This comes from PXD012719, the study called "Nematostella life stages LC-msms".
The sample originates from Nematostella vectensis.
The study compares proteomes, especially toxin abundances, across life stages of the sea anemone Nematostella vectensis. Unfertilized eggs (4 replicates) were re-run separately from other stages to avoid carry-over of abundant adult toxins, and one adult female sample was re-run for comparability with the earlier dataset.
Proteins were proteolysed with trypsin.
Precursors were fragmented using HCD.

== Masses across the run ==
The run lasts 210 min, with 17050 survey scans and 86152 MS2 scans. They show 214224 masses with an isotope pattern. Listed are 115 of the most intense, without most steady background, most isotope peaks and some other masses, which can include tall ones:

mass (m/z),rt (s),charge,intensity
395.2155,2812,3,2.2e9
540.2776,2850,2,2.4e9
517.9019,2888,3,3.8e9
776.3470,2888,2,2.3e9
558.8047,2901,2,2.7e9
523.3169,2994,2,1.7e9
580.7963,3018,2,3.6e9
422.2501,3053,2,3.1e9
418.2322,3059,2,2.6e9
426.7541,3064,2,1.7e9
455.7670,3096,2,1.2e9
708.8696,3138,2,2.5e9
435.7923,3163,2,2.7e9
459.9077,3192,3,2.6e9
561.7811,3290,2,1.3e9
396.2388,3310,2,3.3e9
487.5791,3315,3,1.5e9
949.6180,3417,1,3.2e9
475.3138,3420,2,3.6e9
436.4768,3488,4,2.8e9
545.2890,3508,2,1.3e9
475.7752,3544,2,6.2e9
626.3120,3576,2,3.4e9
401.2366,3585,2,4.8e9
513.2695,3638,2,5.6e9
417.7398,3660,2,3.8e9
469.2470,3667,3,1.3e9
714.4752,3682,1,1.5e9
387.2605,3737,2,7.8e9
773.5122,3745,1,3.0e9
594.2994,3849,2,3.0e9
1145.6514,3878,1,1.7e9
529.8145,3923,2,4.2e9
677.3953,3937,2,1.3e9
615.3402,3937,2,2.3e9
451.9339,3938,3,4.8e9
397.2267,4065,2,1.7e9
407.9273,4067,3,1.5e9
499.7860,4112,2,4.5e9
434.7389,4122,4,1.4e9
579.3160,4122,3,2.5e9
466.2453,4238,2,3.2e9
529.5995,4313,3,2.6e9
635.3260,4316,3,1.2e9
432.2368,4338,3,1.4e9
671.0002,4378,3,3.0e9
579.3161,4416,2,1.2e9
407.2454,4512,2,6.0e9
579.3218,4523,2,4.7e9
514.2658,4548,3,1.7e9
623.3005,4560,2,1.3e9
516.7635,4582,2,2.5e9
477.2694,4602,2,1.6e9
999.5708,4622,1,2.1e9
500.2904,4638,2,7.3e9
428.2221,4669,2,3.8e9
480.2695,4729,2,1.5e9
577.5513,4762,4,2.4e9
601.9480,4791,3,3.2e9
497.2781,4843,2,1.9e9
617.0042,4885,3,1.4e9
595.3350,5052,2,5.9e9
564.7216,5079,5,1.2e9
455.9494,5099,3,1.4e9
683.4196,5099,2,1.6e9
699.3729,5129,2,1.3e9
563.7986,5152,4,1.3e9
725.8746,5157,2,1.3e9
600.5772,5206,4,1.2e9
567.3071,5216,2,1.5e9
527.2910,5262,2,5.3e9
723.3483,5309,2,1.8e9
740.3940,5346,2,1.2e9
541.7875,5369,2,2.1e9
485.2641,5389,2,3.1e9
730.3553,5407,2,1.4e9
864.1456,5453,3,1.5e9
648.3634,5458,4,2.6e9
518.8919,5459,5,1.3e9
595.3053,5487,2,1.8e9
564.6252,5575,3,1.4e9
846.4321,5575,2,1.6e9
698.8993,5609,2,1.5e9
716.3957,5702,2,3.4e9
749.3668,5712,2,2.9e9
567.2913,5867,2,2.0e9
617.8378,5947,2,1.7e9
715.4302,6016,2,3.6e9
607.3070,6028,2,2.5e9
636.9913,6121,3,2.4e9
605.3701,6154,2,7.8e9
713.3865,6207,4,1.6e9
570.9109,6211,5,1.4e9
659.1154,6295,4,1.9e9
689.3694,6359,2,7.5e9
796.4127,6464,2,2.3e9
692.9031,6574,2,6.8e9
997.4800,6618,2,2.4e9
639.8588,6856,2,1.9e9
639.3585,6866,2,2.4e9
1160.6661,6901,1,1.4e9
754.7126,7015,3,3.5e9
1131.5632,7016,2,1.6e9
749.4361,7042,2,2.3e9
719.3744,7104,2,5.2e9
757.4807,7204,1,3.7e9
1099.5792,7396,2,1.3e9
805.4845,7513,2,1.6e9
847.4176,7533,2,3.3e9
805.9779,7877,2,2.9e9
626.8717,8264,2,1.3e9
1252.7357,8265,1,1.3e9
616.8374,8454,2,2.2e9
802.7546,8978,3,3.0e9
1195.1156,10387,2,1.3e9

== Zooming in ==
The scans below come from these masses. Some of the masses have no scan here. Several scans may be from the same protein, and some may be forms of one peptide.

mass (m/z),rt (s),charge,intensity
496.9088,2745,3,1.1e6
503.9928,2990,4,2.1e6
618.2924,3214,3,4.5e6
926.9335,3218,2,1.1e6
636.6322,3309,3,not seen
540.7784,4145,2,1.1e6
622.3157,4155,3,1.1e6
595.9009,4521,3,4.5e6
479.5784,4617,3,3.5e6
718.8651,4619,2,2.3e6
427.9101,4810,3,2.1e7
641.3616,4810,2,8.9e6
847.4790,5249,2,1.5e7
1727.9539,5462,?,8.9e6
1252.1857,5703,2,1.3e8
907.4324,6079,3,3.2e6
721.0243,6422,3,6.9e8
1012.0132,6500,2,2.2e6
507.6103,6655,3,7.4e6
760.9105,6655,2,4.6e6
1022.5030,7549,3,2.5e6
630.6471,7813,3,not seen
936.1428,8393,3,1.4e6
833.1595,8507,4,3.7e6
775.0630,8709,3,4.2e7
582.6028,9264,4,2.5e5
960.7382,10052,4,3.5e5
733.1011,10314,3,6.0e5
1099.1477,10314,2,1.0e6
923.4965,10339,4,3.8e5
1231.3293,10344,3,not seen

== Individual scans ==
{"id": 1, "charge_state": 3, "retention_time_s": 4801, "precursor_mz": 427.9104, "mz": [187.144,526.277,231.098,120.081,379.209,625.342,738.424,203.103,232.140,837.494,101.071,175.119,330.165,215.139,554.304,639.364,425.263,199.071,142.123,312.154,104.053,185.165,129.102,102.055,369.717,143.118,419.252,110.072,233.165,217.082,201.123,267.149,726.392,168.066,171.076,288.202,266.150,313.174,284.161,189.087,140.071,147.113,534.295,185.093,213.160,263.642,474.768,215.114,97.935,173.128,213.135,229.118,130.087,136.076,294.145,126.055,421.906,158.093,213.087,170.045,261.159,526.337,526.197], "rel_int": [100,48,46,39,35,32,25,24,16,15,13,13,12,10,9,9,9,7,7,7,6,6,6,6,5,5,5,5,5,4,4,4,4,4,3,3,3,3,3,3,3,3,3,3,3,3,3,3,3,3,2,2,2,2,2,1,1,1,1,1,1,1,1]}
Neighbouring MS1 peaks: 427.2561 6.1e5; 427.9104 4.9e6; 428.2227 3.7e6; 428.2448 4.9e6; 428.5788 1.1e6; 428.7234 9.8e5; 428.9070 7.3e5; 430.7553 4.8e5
First choice: TITEVIAEHIR (99%)
Protein: Adenine phosphoribosyltransferase (NEMVEDRAFT_v1g193324, A7STC7)
Matched peaks:
- 175.119: y1
- 288.202: y2
- 425.263: y3
- 213.135: y3^2+
- 554.304: y4
- 625.342: y5
- 313.174: y5^2+
- 738.424: y6
- 369.717: y6^2+
- 837.494: y7
- 419.252: y7^2+
- 534.295: y9^2+
- 215.139: b2
- 158.093: y1-NH3
- 474.768: y8-H2O^2+
- 187.144: a2
- 421.906: prec-H2O^3+
- 185.165: internal VI-CO
- 201.123: internal EV-CO
- 203.103: internal TE-CO
- 213.087: internal TE-H2O
- 213.160: internal VI
- 229.118: internal EV
- 231.098: internal TE
- 102.055: E immonium
- 110.072: H immonium
Probable second peptide in the scan: ESIFFGR [z=2] - b2 217.082, y2 232.140, b3 330.165, y3 379.209, y4 526.277, y5 639.364, y6 726.392

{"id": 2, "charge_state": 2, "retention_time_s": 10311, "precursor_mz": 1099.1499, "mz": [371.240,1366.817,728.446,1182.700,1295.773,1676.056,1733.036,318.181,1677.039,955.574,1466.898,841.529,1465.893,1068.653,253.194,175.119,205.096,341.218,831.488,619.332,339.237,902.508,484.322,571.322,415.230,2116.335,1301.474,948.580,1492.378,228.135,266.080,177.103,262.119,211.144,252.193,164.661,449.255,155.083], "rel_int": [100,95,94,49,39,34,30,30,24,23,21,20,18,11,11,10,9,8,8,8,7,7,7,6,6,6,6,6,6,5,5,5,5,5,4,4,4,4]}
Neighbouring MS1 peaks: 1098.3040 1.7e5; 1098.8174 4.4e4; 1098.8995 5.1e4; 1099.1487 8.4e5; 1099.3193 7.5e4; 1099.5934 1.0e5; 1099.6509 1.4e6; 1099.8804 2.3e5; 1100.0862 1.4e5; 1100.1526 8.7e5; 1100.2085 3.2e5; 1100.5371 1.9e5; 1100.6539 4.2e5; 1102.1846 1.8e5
First choice: GFLFGPLVALNLNLPFIPVR (99%)
Protein: Adenine phosphoribosyltransferase (NEMVEDRAFT_v1g193324, A7STC7)
Matched peaks:
- 175.119: y1
- 371.240: y3
- 484.322: y4
- 728.446: y6
- 841.529: y7
- 955.574: y8
- 1068.653: y9
- 1182.700: y10
- 1295.773: y11
- 1366.817: y12
- 1465.893: y13
- 1733.036: y16
- 205.096: b2
- 318.181: b3
- 619.332: b6
- 831.488: b8
- 902.508: b9
- 177.103: a2
- 155.083: internal GP
- 211.144: internal PL
- 228.135: internal LN
- 341.218: internal LNL
- 415.230: internal LFGP
- 1466.898: y13 isotope

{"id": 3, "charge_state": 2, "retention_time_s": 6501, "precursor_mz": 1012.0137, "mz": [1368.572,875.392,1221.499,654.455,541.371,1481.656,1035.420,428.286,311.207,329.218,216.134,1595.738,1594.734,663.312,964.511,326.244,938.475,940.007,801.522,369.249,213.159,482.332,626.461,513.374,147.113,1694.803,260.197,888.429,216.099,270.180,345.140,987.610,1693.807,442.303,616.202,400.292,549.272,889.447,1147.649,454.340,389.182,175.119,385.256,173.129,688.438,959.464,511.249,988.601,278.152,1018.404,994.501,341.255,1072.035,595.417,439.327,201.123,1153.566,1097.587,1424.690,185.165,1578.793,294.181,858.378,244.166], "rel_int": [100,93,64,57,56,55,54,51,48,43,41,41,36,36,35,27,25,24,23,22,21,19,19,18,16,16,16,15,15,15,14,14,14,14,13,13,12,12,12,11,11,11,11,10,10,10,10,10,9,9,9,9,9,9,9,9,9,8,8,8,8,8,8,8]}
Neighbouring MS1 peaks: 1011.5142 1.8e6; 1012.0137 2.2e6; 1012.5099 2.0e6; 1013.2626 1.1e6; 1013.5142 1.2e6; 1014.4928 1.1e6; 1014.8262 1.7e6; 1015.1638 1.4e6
First choice: no reliable match

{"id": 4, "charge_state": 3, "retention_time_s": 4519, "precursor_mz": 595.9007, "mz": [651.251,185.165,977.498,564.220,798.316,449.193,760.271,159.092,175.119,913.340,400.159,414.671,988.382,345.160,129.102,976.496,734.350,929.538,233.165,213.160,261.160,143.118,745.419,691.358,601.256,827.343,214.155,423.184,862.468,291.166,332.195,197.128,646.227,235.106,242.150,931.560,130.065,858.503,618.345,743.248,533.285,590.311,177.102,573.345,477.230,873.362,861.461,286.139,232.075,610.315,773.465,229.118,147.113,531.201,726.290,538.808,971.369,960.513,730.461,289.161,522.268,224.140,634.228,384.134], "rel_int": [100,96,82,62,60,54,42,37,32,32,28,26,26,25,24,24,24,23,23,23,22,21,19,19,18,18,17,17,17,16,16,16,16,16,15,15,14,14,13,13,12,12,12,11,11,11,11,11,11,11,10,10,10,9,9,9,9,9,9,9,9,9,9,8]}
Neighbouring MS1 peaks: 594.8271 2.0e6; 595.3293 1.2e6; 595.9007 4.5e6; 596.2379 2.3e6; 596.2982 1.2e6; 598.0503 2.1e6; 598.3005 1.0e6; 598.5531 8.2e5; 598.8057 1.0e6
First choice: FDHMDNLDFSDC[Carbamidomethyl]NR (99%)
Protein: JmjC domain-containing protein (NEMVEDRAFT_v1g172835, A7SPF6)
Matched peaks:
- 175.119: y1
- 289.161: y2
- 449.193: y3
- 564.220: y4
- 651.251: y5
- 798.316: y6
- 913.340: y7
- 400.159: b3
- 531.201: b4
- 646.227: b5
- 760.271: b6
- 873.362: b7
- 988.382: b8
- 634.228: y5-NH3
- 743.248: b6-NH3
- 235.106: a2
- 384.134: internal DHM

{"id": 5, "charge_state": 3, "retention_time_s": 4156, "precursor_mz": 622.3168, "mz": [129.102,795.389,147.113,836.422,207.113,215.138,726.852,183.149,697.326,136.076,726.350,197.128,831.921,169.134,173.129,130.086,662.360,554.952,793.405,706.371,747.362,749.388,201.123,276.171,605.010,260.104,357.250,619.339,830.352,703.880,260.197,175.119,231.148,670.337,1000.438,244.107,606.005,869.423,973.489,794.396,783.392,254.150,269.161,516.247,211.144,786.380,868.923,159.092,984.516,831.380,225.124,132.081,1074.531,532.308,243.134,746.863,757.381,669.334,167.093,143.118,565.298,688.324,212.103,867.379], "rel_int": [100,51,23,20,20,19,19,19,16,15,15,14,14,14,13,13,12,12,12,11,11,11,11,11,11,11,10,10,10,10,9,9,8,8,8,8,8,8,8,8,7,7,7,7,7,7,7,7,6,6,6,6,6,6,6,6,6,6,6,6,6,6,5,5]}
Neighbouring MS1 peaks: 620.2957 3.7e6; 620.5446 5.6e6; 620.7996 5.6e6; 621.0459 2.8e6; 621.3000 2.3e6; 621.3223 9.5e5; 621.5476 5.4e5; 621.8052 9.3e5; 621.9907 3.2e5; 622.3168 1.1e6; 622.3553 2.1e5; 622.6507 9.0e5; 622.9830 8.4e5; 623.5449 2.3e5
First choice: KFPVGFDTHSSPVQYR (99%)
Protein: MRH domain-containing protein (NEMVEDRAFT_v1g238581, A7RIP3)
Matched peaks:
- 175.119: y1
- 662.360: y5
- 749.388: y6
- 836.422: y7
- 973.489: y8
- 1074.531: y9
- 697.326: y12^2+
- 746.863: y13^2+
- 795.389: y14^2+
- 868.923: y15^2+
- 276.171: b2
- 688.324: y12-H2O^2+
- 786.380: y14-H2O^2+
- 254.150: internal PVG
- 516.247: internal PVGFD
- 136.076: Y immonium
- 869.423: y15^2+ isotope

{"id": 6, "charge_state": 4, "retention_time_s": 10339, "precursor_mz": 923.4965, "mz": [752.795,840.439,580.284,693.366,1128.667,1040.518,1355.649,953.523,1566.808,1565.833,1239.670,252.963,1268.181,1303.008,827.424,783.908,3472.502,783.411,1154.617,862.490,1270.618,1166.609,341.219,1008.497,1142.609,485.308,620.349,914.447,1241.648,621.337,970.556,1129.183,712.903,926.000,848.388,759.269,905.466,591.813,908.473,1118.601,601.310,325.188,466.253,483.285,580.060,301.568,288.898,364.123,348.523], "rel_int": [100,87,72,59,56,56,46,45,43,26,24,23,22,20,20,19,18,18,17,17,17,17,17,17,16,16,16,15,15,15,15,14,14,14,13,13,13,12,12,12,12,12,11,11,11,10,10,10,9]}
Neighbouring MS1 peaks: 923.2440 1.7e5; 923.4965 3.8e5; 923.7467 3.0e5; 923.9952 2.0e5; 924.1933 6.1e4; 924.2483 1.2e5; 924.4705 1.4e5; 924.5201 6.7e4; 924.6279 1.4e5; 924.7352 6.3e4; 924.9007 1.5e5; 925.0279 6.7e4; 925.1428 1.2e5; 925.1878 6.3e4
First choice: KVPALQYLYYLAQIGIAMSPLSNNSLFLNYQR isolated at M+2 (75%) or KVPALQYLYYLAQIGIAMSPLSN[Deamidated]NSLFLNYQR isolated at M+1 (10%) or anything else (15%)
Either deamidation, or the instrument picked a heavier isotope.
Protein: AMP deaminase (NEMVEDRAFT_v1g188407, A7SD62)
Matched peaks for the leading candidate:
- 580.284: y4
- 693.366: y5
- 840.439: y6
- 953.523: y7
- 1154.617: y9
- 1355.649: y11
- 1565.833: y13
- 783.411: y13^2+
- 1239.670: b10
- 620.349: b10^2+
- 1268.181: b23^2+
- 783.908: y13^2+ isotope

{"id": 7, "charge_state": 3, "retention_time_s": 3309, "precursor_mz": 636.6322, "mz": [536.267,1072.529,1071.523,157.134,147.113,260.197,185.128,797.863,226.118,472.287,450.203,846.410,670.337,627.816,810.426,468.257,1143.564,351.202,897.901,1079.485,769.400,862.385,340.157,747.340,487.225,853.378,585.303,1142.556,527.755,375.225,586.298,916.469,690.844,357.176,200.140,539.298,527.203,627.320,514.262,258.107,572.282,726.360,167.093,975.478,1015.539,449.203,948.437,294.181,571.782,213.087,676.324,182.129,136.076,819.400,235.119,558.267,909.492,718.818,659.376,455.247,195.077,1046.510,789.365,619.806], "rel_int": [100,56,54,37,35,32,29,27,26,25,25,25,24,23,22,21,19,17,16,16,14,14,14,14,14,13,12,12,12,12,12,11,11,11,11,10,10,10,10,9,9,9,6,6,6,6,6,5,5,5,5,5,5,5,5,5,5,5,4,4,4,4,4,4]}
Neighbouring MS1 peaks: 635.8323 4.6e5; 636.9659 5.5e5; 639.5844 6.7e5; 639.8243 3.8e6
First choice: LAETGNDKMEC[Carbamidomethyl]ANVDLK (99%)
Protein: PX domain-containing protein (NEMVEDRAFT_v1g87802, A7RNQ3)
Matched peaks:
- 147.113: y1
- 260.197: y2
- 375.225: y3
- 659.376: y6
- 819.400: y7
- 948.437: y8
- 1079.485: y9
- 747.340: y13^2+
- 797.863: y14^2+
- 862.385: y15^2+
- 897.901: y16^2+
- 185.128: b2
- 853.378: y15-H2O^2+
- 157.134: a2

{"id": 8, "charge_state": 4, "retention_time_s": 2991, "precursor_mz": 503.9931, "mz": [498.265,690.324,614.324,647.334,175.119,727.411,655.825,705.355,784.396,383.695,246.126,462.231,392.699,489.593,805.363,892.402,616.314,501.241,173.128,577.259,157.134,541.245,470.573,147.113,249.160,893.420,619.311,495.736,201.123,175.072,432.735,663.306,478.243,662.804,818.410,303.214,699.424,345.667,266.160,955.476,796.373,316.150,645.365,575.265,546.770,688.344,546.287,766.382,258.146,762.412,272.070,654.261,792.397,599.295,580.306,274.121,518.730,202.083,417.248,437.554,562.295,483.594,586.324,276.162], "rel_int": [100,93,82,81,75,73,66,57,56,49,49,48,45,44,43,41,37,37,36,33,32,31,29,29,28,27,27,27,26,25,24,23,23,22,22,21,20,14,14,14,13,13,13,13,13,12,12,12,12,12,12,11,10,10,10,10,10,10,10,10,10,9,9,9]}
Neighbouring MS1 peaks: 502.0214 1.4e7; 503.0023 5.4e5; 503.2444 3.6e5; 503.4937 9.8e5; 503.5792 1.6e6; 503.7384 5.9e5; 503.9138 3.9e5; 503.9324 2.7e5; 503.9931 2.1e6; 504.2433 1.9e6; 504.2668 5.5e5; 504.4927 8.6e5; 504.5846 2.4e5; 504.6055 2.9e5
First choice: DSQC[Carbamidomethyl]IVFAHHKPMGTER (99%)
Protein: Intraflagellar transport protein 22 homolog (NEMVEDRAFT_v1g167835, A7S8S6)
Matched peaks:
- 175.119: y1
- 462.231: y4
- 690.324: y6
- 345.667: y6^2+
- 818.410: y7
- 955.476: y8
- 478.243: y8^2+
- 546.770: y9^2+
- 655.825: y11^2+
- 437.554: y11^3+
- 705.355: y12^2+
- 470.573: y12^3+
- 575.265: y5-H2O
- 175.072: a2

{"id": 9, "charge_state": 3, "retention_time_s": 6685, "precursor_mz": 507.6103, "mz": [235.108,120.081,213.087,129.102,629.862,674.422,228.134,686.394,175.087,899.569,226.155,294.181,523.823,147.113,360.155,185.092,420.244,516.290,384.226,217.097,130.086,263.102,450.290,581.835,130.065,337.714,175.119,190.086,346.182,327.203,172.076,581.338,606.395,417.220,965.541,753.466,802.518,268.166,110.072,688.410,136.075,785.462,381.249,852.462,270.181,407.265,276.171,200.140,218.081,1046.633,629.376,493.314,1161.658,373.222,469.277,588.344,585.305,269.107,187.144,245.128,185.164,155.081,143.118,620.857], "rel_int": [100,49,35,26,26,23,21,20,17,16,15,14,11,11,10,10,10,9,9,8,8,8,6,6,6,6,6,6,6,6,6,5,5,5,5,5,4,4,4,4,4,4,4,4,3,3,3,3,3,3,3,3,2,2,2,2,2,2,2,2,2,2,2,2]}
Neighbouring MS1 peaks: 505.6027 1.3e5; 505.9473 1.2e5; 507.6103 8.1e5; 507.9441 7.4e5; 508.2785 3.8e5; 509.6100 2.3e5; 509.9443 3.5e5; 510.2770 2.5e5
First choice: DFPDFPKPGIIFK (99%)
Protein: Adenine phosphoribosyltransferase (NEMVEDRAFT_v1g193324, A7STC7)
Matched peaks:
- 147.113: y1
- 294.181: y2
- 407.265: y3
- 674.422: y6
- 337.714: y6^2+
- 802.518: y7
- 899.569: y8
- 450.290: y8^2+
- 1046.633: y9
- 523.823: y9^2+
- 1161.658: y10
- 581.338: y10^2+
- 629.862: y11^2+
- 420.244: y11^3+
- 263.102: b2
- 360.155: b3
- 129.102: y1-H2O
- 130.086: y1-NH3
- 276.171: y2-H2O
- 620.857: y11-H2O^2+
- 235.108: a2
- 155.081: internal PG
- 185.092: internal PD-CO
- 213.087: internal PD
- 226.155: internal PK
- 245.128: internal FP
- 268.166: internal PGI
- 373.222: internal FPK
- 381.249: internal PGII
- 493.314: internal PKPGI
- 585.305: internal PDFPK
- 606.395: internal PKPGII
- 120.081: F immonium
- 581.835: y10^2+ isotope

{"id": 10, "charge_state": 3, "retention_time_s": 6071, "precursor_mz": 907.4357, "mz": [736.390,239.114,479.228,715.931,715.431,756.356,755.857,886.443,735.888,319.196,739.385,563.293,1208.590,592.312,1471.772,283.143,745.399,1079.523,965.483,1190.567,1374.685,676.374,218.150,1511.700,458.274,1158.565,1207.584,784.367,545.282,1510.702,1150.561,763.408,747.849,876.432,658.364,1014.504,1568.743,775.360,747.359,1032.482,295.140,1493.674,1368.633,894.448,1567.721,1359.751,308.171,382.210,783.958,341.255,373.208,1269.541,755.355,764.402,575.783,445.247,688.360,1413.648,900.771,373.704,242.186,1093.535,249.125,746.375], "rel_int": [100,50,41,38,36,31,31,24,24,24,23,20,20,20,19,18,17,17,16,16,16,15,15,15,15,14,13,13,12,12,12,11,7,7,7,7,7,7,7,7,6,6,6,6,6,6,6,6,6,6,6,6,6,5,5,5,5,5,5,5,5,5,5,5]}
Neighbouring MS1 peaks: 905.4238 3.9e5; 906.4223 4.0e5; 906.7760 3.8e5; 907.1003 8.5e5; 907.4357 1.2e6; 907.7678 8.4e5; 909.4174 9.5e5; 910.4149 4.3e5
First choice: unidentified

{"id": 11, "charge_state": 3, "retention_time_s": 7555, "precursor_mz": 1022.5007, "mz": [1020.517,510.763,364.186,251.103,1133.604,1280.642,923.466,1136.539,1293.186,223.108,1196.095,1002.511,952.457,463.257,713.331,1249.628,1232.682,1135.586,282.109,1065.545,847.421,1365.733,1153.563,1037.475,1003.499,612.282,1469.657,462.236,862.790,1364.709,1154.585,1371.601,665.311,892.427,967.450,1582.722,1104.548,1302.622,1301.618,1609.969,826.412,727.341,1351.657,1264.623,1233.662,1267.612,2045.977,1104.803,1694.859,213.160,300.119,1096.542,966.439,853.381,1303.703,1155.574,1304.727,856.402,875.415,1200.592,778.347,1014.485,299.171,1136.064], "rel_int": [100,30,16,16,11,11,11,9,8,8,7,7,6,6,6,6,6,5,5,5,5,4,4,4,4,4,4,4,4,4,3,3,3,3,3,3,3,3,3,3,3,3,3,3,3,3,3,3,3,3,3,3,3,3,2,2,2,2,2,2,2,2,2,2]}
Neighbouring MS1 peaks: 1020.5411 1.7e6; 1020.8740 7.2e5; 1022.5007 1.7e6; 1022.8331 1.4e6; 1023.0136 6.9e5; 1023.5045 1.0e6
First choice: SYIVSDMPSPMYKDFAVIPPLTC[Carbamidomethyl]GTFK isolated at M+1 (99%)
Protein: JmjC domain-containing protein (NEMVEDRAFT_v1g172835, A7SPF6)
Matched peaks:
- 612.282: y5
- 713.331: y6
- 826.412: y7
- 923.466: y8
- 462.236: y8^2+
- 1020.517: y9
- 510.763: y9^2+
- 1133.604: y10
- 1232.682: y11
- 1303.703: y12
- 1200.592: y21^2+
- 1301.618: y23^2+
- 251.103: b2
- 364.186: b3
- 463.257: b4
- 665.311: b6
- 1371.601: b12
- 966.439: b17^2+
- 1002.511: y9-H2O
- 1003.499: y9-NH3
- 778.347: b7-H2O
- 1014.485: b18-NH3^2+
- 223.108: a2
- 213.160: internal IV

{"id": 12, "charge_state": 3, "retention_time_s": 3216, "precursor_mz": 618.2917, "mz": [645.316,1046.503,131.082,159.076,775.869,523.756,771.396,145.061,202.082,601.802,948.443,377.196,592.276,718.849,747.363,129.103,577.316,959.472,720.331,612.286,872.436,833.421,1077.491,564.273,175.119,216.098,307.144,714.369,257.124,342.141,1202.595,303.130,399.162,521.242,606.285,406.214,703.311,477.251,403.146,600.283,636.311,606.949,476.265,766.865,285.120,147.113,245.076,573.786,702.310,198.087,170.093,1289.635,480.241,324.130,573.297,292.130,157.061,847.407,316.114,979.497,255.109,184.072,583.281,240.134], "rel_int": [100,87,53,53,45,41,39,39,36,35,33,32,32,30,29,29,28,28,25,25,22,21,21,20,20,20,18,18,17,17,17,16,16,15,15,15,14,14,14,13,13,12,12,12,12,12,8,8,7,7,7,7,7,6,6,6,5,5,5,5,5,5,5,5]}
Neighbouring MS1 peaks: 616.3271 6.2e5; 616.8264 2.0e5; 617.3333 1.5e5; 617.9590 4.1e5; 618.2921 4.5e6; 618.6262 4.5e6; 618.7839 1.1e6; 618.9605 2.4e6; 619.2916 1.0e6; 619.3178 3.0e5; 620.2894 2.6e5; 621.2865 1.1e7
First choice: SGGTGGFSGVSSTGHTVAMR (99%)
Protein: RRM domain-containing protein (NEMVEDRAFT_v1g115454, A7SEP3)
Matched peaks:
- 175.119: y1
- 377.196: y3
- 476.265: y4
- 577.316: y5
- 714.369: y6
- 771.396: y7
- 872.436: y8
- 959.472: y9
- 480.241: y9^2+
- 1046.503: y10
- 523.756: y10^2+
- 1202.595: y12
- 601.802: y12^2+
- 1289.635: y13
- 645.316: y13^2+
- 718.849: y14^2+
- 747.363: y15^2+
- 775.869: y16^2+
- 145.061: b2
- 202.082: b3
- 303.130: b4
- 636.311: y13-H2O^2+
- 766.865: y16-H2O^2+
- 184.072: b3-H2O
- 285.120: b4-H2O
- 342.141: b5-H2O
- 399.162: b6-H2O
- 612.286: prec-H2O^3+
- 131.082: internal GT-CO
- 159.076: internal GT
- 198.087: internal GGT-H2O
- 216.098: internal GGT
- 292.130: internal GFS

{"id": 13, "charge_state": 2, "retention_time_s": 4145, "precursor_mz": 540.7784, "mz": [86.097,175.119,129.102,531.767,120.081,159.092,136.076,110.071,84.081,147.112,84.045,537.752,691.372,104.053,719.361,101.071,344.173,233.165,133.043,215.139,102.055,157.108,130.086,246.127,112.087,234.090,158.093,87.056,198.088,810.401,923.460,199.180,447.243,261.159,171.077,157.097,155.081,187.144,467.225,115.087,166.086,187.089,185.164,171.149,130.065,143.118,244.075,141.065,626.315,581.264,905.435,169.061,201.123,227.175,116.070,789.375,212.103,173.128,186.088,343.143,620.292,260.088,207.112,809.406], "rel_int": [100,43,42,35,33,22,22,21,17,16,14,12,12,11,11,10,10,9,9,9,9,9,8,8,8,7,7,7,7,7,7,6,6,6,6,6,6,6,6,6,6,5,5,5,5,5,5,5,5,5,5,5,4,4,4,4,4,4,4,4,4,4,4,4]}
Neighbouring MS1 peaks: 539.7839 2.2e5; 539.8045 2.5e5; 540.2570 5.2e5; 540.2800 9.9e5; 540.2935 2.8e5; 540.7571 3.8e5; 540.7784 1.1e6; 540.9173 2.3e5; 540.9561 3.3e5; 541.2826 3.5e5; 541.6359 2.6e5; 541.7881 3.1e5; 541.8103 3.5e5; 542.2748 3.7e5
First choice: RNWYVWR isolated at M+1 (98%)
Protein: Glycosyl hydrolase family 13 catalytic domain-containing protein (NEMVEDRAFT_v1g122234, A7SL23)
Matched peaks:
- 175.119: y1
- 809.406: y5
- 923.460: y6
- 620.292: b4
- 719.361: b5
- 905.435: b6
- 157.108: y1-H2O
- 158.093: y1-NH3
- 344.173: y2-NH3
- 531.767: prec-NH3^2+
- 87.056: N immonium
- 112.087: R-NH3 immonium
- 136.076: Y immonium
- 159.092: W immonium

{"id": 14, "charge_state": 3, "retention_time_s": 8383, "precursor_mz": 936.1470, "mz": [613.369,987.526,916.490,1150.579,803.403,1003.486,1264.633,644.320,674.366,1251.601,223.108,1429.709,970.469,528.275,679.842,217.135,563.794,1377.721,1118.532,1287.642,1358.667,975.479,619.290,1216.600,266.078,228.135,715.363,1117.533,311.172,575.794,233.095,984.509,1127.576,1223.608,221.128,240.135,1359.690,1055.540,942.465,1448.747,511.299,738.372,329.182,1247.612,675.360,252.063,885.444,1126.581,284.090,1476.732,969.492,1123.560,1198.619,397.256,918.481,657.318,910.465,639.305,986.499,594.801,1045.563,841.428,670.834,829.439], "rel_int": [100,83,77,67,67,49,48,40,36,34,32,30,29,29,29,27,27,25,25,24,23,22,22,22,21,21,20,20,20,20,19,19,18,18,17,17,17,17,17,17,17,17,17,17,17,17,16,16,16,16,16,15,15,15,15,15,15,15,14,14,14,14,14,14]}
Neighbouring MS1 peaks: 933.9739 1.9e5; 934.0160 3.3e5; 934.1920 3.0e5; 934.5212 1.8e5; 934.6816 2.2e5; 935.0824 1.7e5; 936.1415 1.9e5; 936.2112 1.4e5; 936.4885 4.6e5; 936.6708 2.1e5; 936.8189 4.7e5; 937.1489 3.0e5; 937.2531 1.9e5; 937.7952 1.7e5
First choice: MTPFWHAVFVAAALNYAIEYNHLK (99%)
Protein: Uncharacterized protein (NEMVEDRAFT_v1g245229, A7SH21)
Matched peaks:
- 397.256: y3
- 511.299: y4
- 674.366: y5
- 803.403: y6
- 916.490: y7
- 987.526: y8
- 1150.579: y9
- 575.794: y9^2+
- 1264.633: y10
- 1377.721: y11
- 1448.747: y12
- 233.095: b2
- 970.469: b8
- 1117.533: b9
- 1216.600: b10
- 1287.642: b11
- 644.320: b11^2+
- 1358.667: b12
- 679.842: b12^2+
- 1429.709: b13
- 715.363: b13^2+
- 910.465: b16^2+
- 1247.612: y10-NH3
- 1359.690: y11-H2O
- 670.834: b12-H2O^2+
- 942.465: a8
- 228.135: internal LN
- 639.305: internal PFWHA
- 738.372: internal PFWHAV
- 1118.532: b9 isotope

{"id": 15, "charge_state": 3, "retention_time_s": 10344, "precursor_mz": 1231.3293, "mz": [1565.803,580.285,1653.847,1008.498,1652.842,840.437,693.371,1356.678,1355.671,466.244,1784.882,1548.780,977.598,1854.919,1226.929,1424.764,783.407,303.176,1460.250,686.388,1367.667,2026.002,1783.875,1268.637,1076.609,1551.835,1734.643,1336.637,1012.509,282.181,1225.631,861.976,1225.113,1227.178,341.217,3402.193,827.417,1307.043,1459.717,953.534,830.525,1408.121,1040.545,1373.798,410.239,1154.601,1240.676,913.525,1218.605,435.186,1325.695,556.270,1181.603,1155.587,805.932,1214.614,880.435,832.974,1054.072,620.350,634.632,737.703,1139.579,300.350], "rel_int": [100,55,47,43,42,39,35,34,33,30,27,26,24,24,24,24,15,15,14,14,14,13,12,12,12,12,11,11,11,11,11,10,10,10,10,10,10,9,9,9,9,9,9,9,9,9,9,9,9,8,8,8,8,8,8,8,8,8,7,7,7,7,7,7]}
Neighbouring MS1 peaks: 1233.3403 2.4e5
First choice: KVPALQYLYYLAQIGIAMSPLSNNSLFLNYQR isolated at M+3 (98%)
Protein: AMP deaminase (NEMVEDRAFT_v1g188407, A7SD62)
Matched peaks:
- 303.176: y2
- 466.244: y3
- 580.285: y4
- 693.371: y5
- 840.437: y6
- 953.534: y7
- 1040.545: y8
- 1154.601: y9
- 1268.637: y10
- 1355.671: y11
- 1565.803: y13
- 783.407: y13^2+
- 1652.842: y14
- 1783.875: y15
- 1854.919: y16
- 1225.631: y22^2+
- 1076.609: b9
- 620.350: b10^2+
- 1551.835: b13
- 832.974: b14^2+
- 1548.780: y13-NH3
- 1054.072: b19-NH3^2+
- 282.181: internal PAL
- 410.239: internal PALQ
- 686.388: internal PALQYL
- 1356.678: y11 isotope
- 1653.847: y14 isotope
- 1784.882: y15 isotope

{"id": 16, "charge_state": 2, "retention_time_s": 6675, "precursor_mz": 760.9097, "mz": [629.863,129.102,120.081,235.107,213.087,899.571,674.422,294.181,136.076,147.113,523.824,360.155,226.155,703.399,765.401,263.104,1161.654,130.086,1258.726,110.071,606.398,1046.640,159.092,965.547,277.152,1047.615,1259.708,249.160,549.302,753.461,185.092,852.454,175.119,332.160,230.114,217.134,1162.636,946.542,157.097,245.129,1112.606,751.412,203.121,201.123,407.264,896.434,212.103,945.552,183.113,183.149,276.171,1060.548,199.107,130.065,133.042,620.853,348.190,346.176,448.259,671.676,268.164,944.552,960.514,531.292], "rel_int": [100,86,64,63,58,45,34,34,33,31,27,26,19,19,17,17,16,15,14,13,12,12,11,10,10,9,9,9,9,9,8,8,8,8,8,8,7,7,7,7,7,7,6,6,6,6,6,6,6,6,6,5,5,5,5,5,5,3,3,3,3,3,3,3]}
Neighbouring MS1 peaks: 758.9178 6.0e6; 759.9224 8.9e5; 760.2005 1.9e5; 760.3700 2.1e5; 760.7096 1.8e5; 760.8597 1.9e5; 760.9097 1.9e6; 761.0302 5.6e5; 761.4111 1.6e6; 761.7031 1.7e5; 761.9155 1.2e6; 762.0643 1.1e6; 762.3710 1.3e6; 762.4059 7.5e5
Same neutral mass as scan 9, in a different charge state and at about the same time. Shared peaks include that scan's y1, y2, y3, y6, y8, y9, y9^2+ and y11^2+.
First choice: DFPDFPKPGIIFK (99%)
Protein: Adenine phosphoribosyltransferase (NEMVEDRAFT_v1g193324, A7STC7)
Matched peaks:
- 147.113: y1
- 294.181: y2
- 407.264: y3
- 674.422: y6
- 899.571: y8
- 1046.640: y9
- 523.824: y9^2+
- 1258.726: y11
- 629.863: y11^2+
- 703.399: y12^2+
- 263.104: b2
- 360.155: b3
- 129.102: y1-H2O
- 130.086: y1-NH3
- 276.171: y2-H2O
- 277.152: y2-NH3
- 620.853: y11-H2O^2+
- 235.107: a2
- 332.160: a3
- 185.092: internal PD-CO
- 213.087: internal PD
- 217.134: internal FP-CO
- 226.155: internal PK
- 245.129: internal FP
- 268.164: internal PGI
- 606.398: internal PKPGII
- 120.081: F immonium

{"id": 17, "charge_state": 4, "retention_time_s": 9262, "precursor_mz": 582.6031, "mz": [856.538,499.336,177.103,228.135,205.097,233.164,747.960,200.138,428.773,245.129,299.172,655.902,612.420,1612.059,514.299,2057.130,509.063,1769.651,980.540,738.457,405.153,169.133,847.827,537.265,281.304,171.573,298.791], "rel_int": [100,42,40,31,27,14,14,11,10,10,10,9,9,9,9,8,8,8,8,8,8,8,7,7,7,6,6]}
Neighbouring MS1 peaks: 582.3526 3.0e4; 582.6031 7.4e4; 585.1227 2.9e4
First choice: GFLFGPLVALNLNLPFIPVRK isolated at M+2 (90%)
Protein: Adenine phosphoribosyltransferase (NEMVEDRAFT_v1g193324, A7STC7)
Matched peaks:
- 499.336: y4
- 612.420: y5
- 856.538: y7
- 428.773: y7^2+
- 655.902: y11^2+
- 747.960: y13^2+
- 205.097: b2
- 177.103: a2
- 200.138: internal LN-CO
- 228.135: internal LN
- 245.129: internal PF
- 299.172: internal ALN

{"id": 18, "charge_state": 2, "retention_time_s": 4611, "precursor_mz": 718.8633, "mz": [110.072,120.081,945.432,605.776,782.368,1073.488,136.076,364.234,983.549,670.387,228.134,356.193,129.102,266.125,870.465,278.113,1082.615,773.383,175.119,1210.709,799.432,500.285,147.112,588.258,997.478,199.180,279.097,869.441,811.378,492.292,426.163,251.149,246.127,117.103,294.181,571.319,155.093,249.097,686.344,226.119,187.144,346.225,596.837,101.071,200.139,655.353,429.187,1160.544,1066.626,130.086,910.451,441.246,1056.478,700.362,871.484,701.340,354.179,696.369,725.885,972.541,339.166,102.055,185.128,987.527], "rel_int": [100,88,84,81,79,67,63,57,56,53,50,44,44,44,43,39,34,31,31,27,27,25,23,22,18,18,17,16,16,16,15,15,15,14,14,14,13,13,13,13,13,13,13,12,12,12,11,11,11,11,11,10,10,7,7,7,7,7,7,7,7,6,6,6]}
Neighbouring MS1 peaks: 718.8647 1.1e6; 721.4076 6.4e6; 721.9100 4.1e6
First choice: LLHQYPFMMTR (99%)
Protein: Pre-PUA domain-containing protein (NEMVEDRAFT_v1g5623, A7T6F7)
Matched peaks:
- 175.119: y1
- 782.368: y6
- 945.432: y7
- 1073.488: y8
- 605.776: y9^2+
- 364.234: b3
- 492.292: b4
- 655.353: b5
- 346.225: b3-H2O
- 199.180: a2
- 251.149: internal LH
- 266.125: internal HQ
- 429.187: internal HQY
- 101.071: Q immonium
- 110.072: H immonium
- 120.081: F immonium
- 136.076: Y immonium

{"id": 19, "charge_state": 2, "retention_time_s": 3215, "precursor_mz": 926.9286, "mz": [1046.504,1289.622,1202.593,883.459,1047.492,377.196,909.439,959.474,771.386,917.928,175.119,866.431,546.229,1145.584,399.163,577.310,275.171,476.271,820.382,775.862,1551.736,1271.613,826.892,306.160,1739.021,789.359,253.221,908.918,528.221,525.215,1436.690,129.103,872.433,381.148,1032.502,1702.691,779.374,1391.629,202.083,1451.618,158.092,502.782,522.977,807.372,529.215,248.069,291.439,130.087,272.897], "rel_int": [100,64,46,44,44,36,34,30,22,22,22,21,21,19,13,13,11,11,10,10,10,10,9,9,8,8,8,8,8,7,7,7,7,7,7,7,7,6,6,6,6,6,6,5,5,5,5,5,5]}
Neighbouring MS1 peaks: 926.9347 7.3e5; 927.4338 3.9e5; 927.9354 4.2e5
The same neutral mass as scan 12, at another charge and at about the same time. Recurring here: that scan's y5, y7, y8, y9, y10, y12, y13 and y16^2+.
First choice: SGGTGGFSGVSSTGHTVAMR (90%)
Protein: RRM domain-containing protein (NEMVEDRAFT_v1g115454, A7SEP3)
Matched peaks:
- 175.119: y1
- 306.160: y2
- 377.196: y3
- 476.271: y4
- 577.310: y5
- 771.386: y7
- 872.433: y8
- 959.474: y9
- 1046.504: y10
- 1145.584: y11
- 1202.593: y12
- 1289.622: y13
- 1436.690: y14
- 775.862: y16^2+
- 202.083: b3
- 807.372: b10
- 158.092: y1-NH3
- 1271.613: y13-H2O
- 399.163: b6-H2O
- 546.229: b7-H2O
- 789.359: b10-H2O
- 917.928: prec-H2O^2+

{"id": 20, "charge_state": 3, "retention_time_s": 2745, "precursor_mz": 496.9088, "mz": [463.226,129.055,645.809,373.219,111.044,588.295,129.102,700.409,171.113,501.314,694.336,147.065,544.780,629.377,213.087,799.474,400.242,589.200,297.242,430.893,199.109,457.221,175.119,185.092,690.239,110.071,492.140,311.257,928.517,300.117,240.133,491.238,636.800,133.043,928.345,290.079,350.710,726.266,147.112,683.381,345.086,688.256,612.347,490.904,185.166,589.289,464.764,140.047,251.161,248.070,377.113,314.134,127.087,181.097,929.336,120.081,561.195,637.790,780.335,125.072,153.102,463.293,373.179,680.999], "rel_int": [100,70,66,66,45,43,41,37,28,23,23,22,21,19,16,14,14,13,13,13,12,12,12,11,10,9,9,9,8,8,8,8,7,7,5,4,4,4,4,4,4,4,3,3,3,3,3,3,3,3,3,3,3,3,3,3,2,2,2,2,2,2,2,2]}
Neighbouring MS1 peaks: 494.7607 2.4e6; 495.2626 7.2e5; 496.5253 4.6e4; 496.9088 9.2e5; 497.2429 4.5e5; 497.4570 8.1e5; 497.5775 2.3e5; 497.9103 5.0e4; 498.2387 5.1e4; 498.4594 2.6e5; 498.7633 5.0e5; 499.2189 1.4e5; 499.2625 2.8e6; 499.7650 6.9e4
First choice: TPDSC[Carbamidomethyl]EVAQKPTR (99%)
Protein: MRH domain-containing protein (NEMVEDRAFT_v1g238581, A7RIP3)
Matched peaks:
- 175.119: y1
- 373.219: y3
- 501.314: y4
- 251.161: y4^2+
- 629.377: y5
- 700.409: y6
- 350.710: y6^2+
- 799.474: y7
- 400.242: y7^2+
- 928.517: y8
- 464.764: y8^2+
- 544.780: y9^2+
- 588.295: y10^2+
- 645.809: y11^2+
- 694.336: y12^2+
- 463.226: y12^3+
- 199.109: b2
- 314.134: b3
- 561.195: b5
- 690.239: b6
- 612.347: y5-NH3
- 683.381: y6-NH3
- 636.800: y11-H2O^2+
- 181.097: b2-H2O
- 171.113: a2
- 490.904: prec-H2O^3+
- 185.092: internal PD-CO
- 213.087: internal PD
- 248.070: internal SC[Carbamidomethyl]
- 290.079: internal C[Carbamidomethyl]E
- 300.117: internal PDS
- 377.113: internal SC[Carbamidomethyl]E
- 492.140: internal DSC[Carbamidomethyl]E
- 688.256: internal PDSC[Carbamidomethyl]EV
- 133.043: C(cam) immonium

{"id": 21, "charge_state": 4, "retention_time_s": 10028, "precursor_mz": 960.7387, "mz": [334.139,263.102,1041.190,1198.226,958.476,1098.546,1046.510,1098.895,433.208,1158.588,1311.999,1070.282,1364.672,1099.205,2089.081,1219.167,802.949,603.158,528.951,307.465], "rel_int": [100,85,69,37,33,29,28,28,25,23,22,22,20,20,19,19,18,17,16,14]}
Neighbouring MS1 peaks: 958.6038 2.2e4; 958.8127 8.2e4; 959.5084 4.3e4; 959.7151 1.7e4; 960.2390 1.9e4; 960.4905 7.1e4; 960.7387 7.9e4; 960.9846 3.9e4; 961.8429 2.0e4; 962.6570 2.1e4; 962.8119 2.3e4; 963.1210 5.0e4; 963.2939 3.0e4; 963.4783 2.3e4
First choice: DFAVIPPLTC[Carbamidomethyl]GTFKDYLVEVDLWLSGGGTASIMHK isolated at M+2 (60%) or anything else (40%)
Protein: JmjC domain-containing protein (NEMVEDRAFT_v1g172835, A7SPF6), if the peptide is right
Matched peaks:
- 958.476: y10
- 1158.588: y12
- 263.102: b2
- 334.139: b3
- 433.208: b4

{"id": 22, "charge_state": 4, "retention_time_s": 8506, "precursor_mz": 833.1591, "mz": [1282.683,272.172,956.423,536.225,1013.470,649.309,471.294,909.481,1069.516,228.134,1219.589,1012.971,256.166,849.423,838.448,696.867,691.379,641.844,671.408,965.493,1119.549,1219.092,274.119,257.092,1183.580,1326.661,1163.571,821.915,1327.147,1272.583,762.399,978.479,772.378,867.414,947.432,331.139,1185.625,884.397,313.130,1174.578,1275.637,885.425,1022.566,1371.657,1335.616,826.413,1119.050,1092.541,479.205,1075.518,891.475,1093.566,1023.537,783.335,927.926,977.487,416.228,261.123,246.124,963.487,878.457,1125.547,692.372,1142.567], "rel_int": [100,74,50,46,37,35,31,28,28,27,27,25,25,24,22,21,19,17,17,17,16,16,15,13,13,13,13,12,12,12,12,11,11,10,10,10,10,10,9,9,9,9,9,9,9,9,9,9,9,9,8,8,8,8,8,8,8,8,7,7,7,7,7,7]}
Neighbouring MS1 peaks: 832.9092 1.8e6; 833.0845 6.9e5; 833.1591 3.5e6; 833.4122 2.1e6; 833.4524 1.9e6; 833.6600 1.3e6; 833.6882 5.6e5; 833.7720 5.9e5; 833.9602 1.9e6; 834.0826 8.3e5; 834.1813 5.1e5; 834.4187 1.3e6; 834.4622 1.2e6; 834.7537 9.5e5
First choice: WSGLSFTLAEVILGSGHTHGDWQSLLGGC[Carbamidomethyl]SR isolated at M+1 (99%)
Protein: Non-canonical purine NTP phosphatase/PRRC1 domain-containing protein (NEMVEDRAFT_v1g112761, A7SBY1)
Matched peaks:
- 479.205: y4
- 536.225: y5
- 649.309: y6
- 762.399: y7
- 849.423: y8
- 977.487: y9
- 1163.571: y10
- 1335.616: y12
- 884.397: y16^2+
- 927.926: y17^2+
- 956.423: y18^2+
- 1012.971: y19^2+
- 1069.516: y20^2+
- 1119.050: y21^2+
- 1183.580: y22^2+
- 1219.092: y23^2+
- 1275.637: y24^2+
- 274.119: b2
- 331.139: b3
- 963.487: b9
- 1092.541: b10
- 878.457: b17^2+
- 947.432: y18-H2O^2+
- 1174.578: y22-H2O^2+
- 313.130: b3-H2O
- 246.124: a2
- 228.134: internal LGG
- 1013.470: y19^2+ isotope
- 1119.549: y21^2+ isotope
- 1219.589: y23^2+ isotope

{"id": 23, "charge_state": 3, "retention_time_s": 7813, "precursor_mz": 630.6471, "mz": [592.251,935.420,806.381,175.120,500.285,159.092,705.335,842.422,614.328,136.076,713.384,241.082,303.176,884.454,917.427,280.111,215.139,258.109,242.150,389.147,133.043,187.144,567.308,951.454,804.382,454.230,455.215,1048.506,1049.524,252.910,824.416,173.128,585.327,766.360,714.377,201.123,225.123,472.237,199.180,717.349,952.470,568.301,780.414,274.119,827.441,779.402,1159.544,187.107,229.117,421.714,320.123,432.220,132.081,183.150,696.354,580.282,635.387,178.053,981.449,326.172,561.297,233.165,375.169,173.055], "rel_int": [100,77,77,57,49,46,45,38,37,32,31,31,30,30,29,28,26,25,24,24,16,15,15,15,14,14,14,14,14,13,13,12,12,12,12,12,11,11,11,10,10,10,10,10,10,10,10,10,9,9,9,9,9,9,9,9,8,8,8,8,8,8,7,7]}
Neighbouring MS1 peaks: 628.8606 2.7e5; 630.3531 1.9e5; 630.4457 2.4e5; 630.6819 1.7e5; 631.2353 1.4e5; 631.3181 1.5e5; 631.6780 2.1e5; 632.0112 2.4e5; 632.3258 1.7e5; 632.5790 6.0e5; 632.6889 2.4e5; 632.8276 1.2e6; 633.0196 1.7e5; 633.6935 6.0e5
First choice: QETLLQELETIC[Carbamidomethyl]EGAR (99%)
Protein: AMP deaminase (NEMVEDRAFT_v1g188407, A7SD62)
Matched peaks:
- 175.120: y1
- 303.176: y3
- 432.220: y4
- 592.251: y5
- 705.335: y6
- 806.381: y7
- 935.420: y8
- 1048.506: y9
- 258.109: b2
- 472.237: b4
- 585.327: b5
- 713.384: b6
- 842.422: b7
- 917.427: y8-H2O
- 1159.544: y10-H2O
- 580.282: y10-H2O^2+
- 241.082: b2-NH3
- 454.230: b4-H2O
- 455.215: b4-NH3
- 567.308: b5-H2O
- 568.301: b5-NH3
- 696.354: b6-NH3
- 824.416: b7-H2O
- 187.144: internal TL-CO
- 215.139: internal TL
- 242.150: internal LQ
- 274.119: internal IC[Carbamidomethyl]
- 375.169: internal TIC[Carbamidomethyl]
- 133.043: C(cam) immonium

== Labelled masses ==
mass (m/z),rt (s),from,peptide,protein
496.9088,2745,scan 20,TPDSC[Carbamidomethyl]EVAQKPTR,MRH domain-containing protein (A7RIP3)
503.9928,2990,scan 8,DSQC[Carbamidomethyl]IVFAHHKPMGTER,Intraflagellar transport protein 22 homolog (A7S8S6)
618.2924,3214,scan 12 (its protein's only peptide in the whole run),SGGTGGFSGVSSTGHTVAMR,RRM domain-containing protein (A7SEP3) (rests on one peptide)
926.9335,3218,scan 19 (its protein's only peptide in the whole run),SGGTGGFSGVSSTGHTVAMR,RRM domain-containing protein (A7SEP3) (rests on one peptide)
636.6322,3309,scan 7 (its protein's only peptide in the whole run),LAETGNDKMEC[Carbamidomethyl]ANVDLK,PX domain-containing protein (A7RNQ3) (rests on one peptide)
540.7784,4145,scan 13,RNWYVWR isolated at M+1,Glycosyl hydrolase family 13 catalytic domain-containing protein (A7SL23)
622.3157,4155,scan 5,KFPVGFDTHSSPVQYR,MRH domain-containing protein (A7RIP3)
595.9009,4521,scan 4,FDHMDNLDFSDC[Carbamidomethyl]NR,JmjC domain-containing protein (A7SPF6)
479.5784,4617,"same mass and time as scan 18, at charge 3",LLHQYPFMMTR,Pre-PUA domain-containing protein (A7T6F7)
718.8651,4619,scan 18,LLHQYPFMMTR,Pre-PUA domain-containing protein (A7T6F7)
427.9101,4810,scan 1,TITEVIAEHIR,Adenine phosphoribosyltransferase (A7STC7)
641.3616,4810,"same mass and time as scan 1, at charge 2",TITEVIAEHIR,Adenine phosphoribosyltransferase (A7STC7)
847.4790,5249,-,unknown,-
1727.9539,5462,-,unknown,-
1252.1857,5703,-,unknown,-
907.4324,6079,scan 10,unknown,-
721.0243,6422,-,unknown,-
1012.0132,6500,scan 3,unknown,-
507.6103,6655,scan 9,DFPDFPKPGIIFK,Adenine phosphoribosyltransferase (A7STC7)
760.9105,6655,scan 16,DFPDFPKPGIIFK,Adenine phosphoribosyltransferase (A7STC7)
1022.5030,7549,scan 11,SYIVSDMPSPMYKDFAVIPPLTC[Carbamidomethyl]GTFK isolated at M+1,JmjC domain-containing protein (A7SPF6)
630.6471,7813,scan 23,QETLLQELETIC[Carbamidomethyl]EGAR,AMP deaminase (A7SD62)
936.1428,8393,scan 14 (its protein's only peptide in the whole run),MTPFWHAVFVAAALNYAIEYNHLK,Uncharacterized protein (A7SH21) (rests on one peptide)
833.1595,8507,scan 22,WSGLSFTLAEVILGSGHTHGDWQSLLGGC[Carbamidomethyl]SR isolated at M+1,Non-canonical purine NTP phosphatase/PRRC1 domain-containing protein (A7SBY1)
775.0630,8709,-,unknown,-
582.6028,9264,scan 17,GFLFGPLVALNLNLPFIPVRK isolated at M+2,Adenine phosphoribosyltransferase (A7STC7)
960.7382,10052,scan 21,DFAVIPPLTC[Carbamidomethyl]GTFKDYLVEVDLWLSGGGTASIMHK isolated at M+2 (uncertain),"JmjC domain-containing protein (A7SPF6), if the peptide is right"
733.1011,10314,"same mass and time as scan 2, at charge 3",GFLFGPLVALNLNLPFIPVR,Adenine phosphoribosyltransferase (A7STC7)
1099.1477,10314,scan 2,GFLFGPLVALNLNLPFIPVR,Adenine phosphoribosyltransferase (A7STC7)
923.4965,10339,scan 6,KVPALQYLYYLAQIGIAMSPLSNNSLFLNYQR isolated at M+2 (uncertain),AMP deaminase (A7SD62)
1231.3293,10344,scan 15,KVPALQYLYYLAQIGIAMSPLSNNSLFLNYQR isolated at M+3,AMP deaminase (A7SD62)

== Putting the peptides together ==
- Scans 1, 2, 9, 16 and 17: 4 peptides of Adenine phosphoribosyltransferase (NEMVEDRAFT_v1g193324, A7STC7). These scans cover residues 24-36, 50-60 and 76-96 of its 186 residues.
- Scans 4 and 11: 2 peptides of JmjC domain-containing protein (NEMVEDRAFT_v1g172835, A7SPF6). These scans cover residues 132-158 and 278-291 of its 324 residues. Scan 21 may belong here too.
- Scans 5 and 20: 2 peptides of MRH domain-containing protein (NEMVEDRAFT_v1g238581, A7RIP3). These scans cover residues 55-67 and 111-126 of its 995 residues.
- Scans 6, 15 and 23: 2 peptides of AMP deaminase (NEMVEDRAFT_v1g188407, A7SD62). These scans cover residues 457-488 and 569-584 of its 589 residues.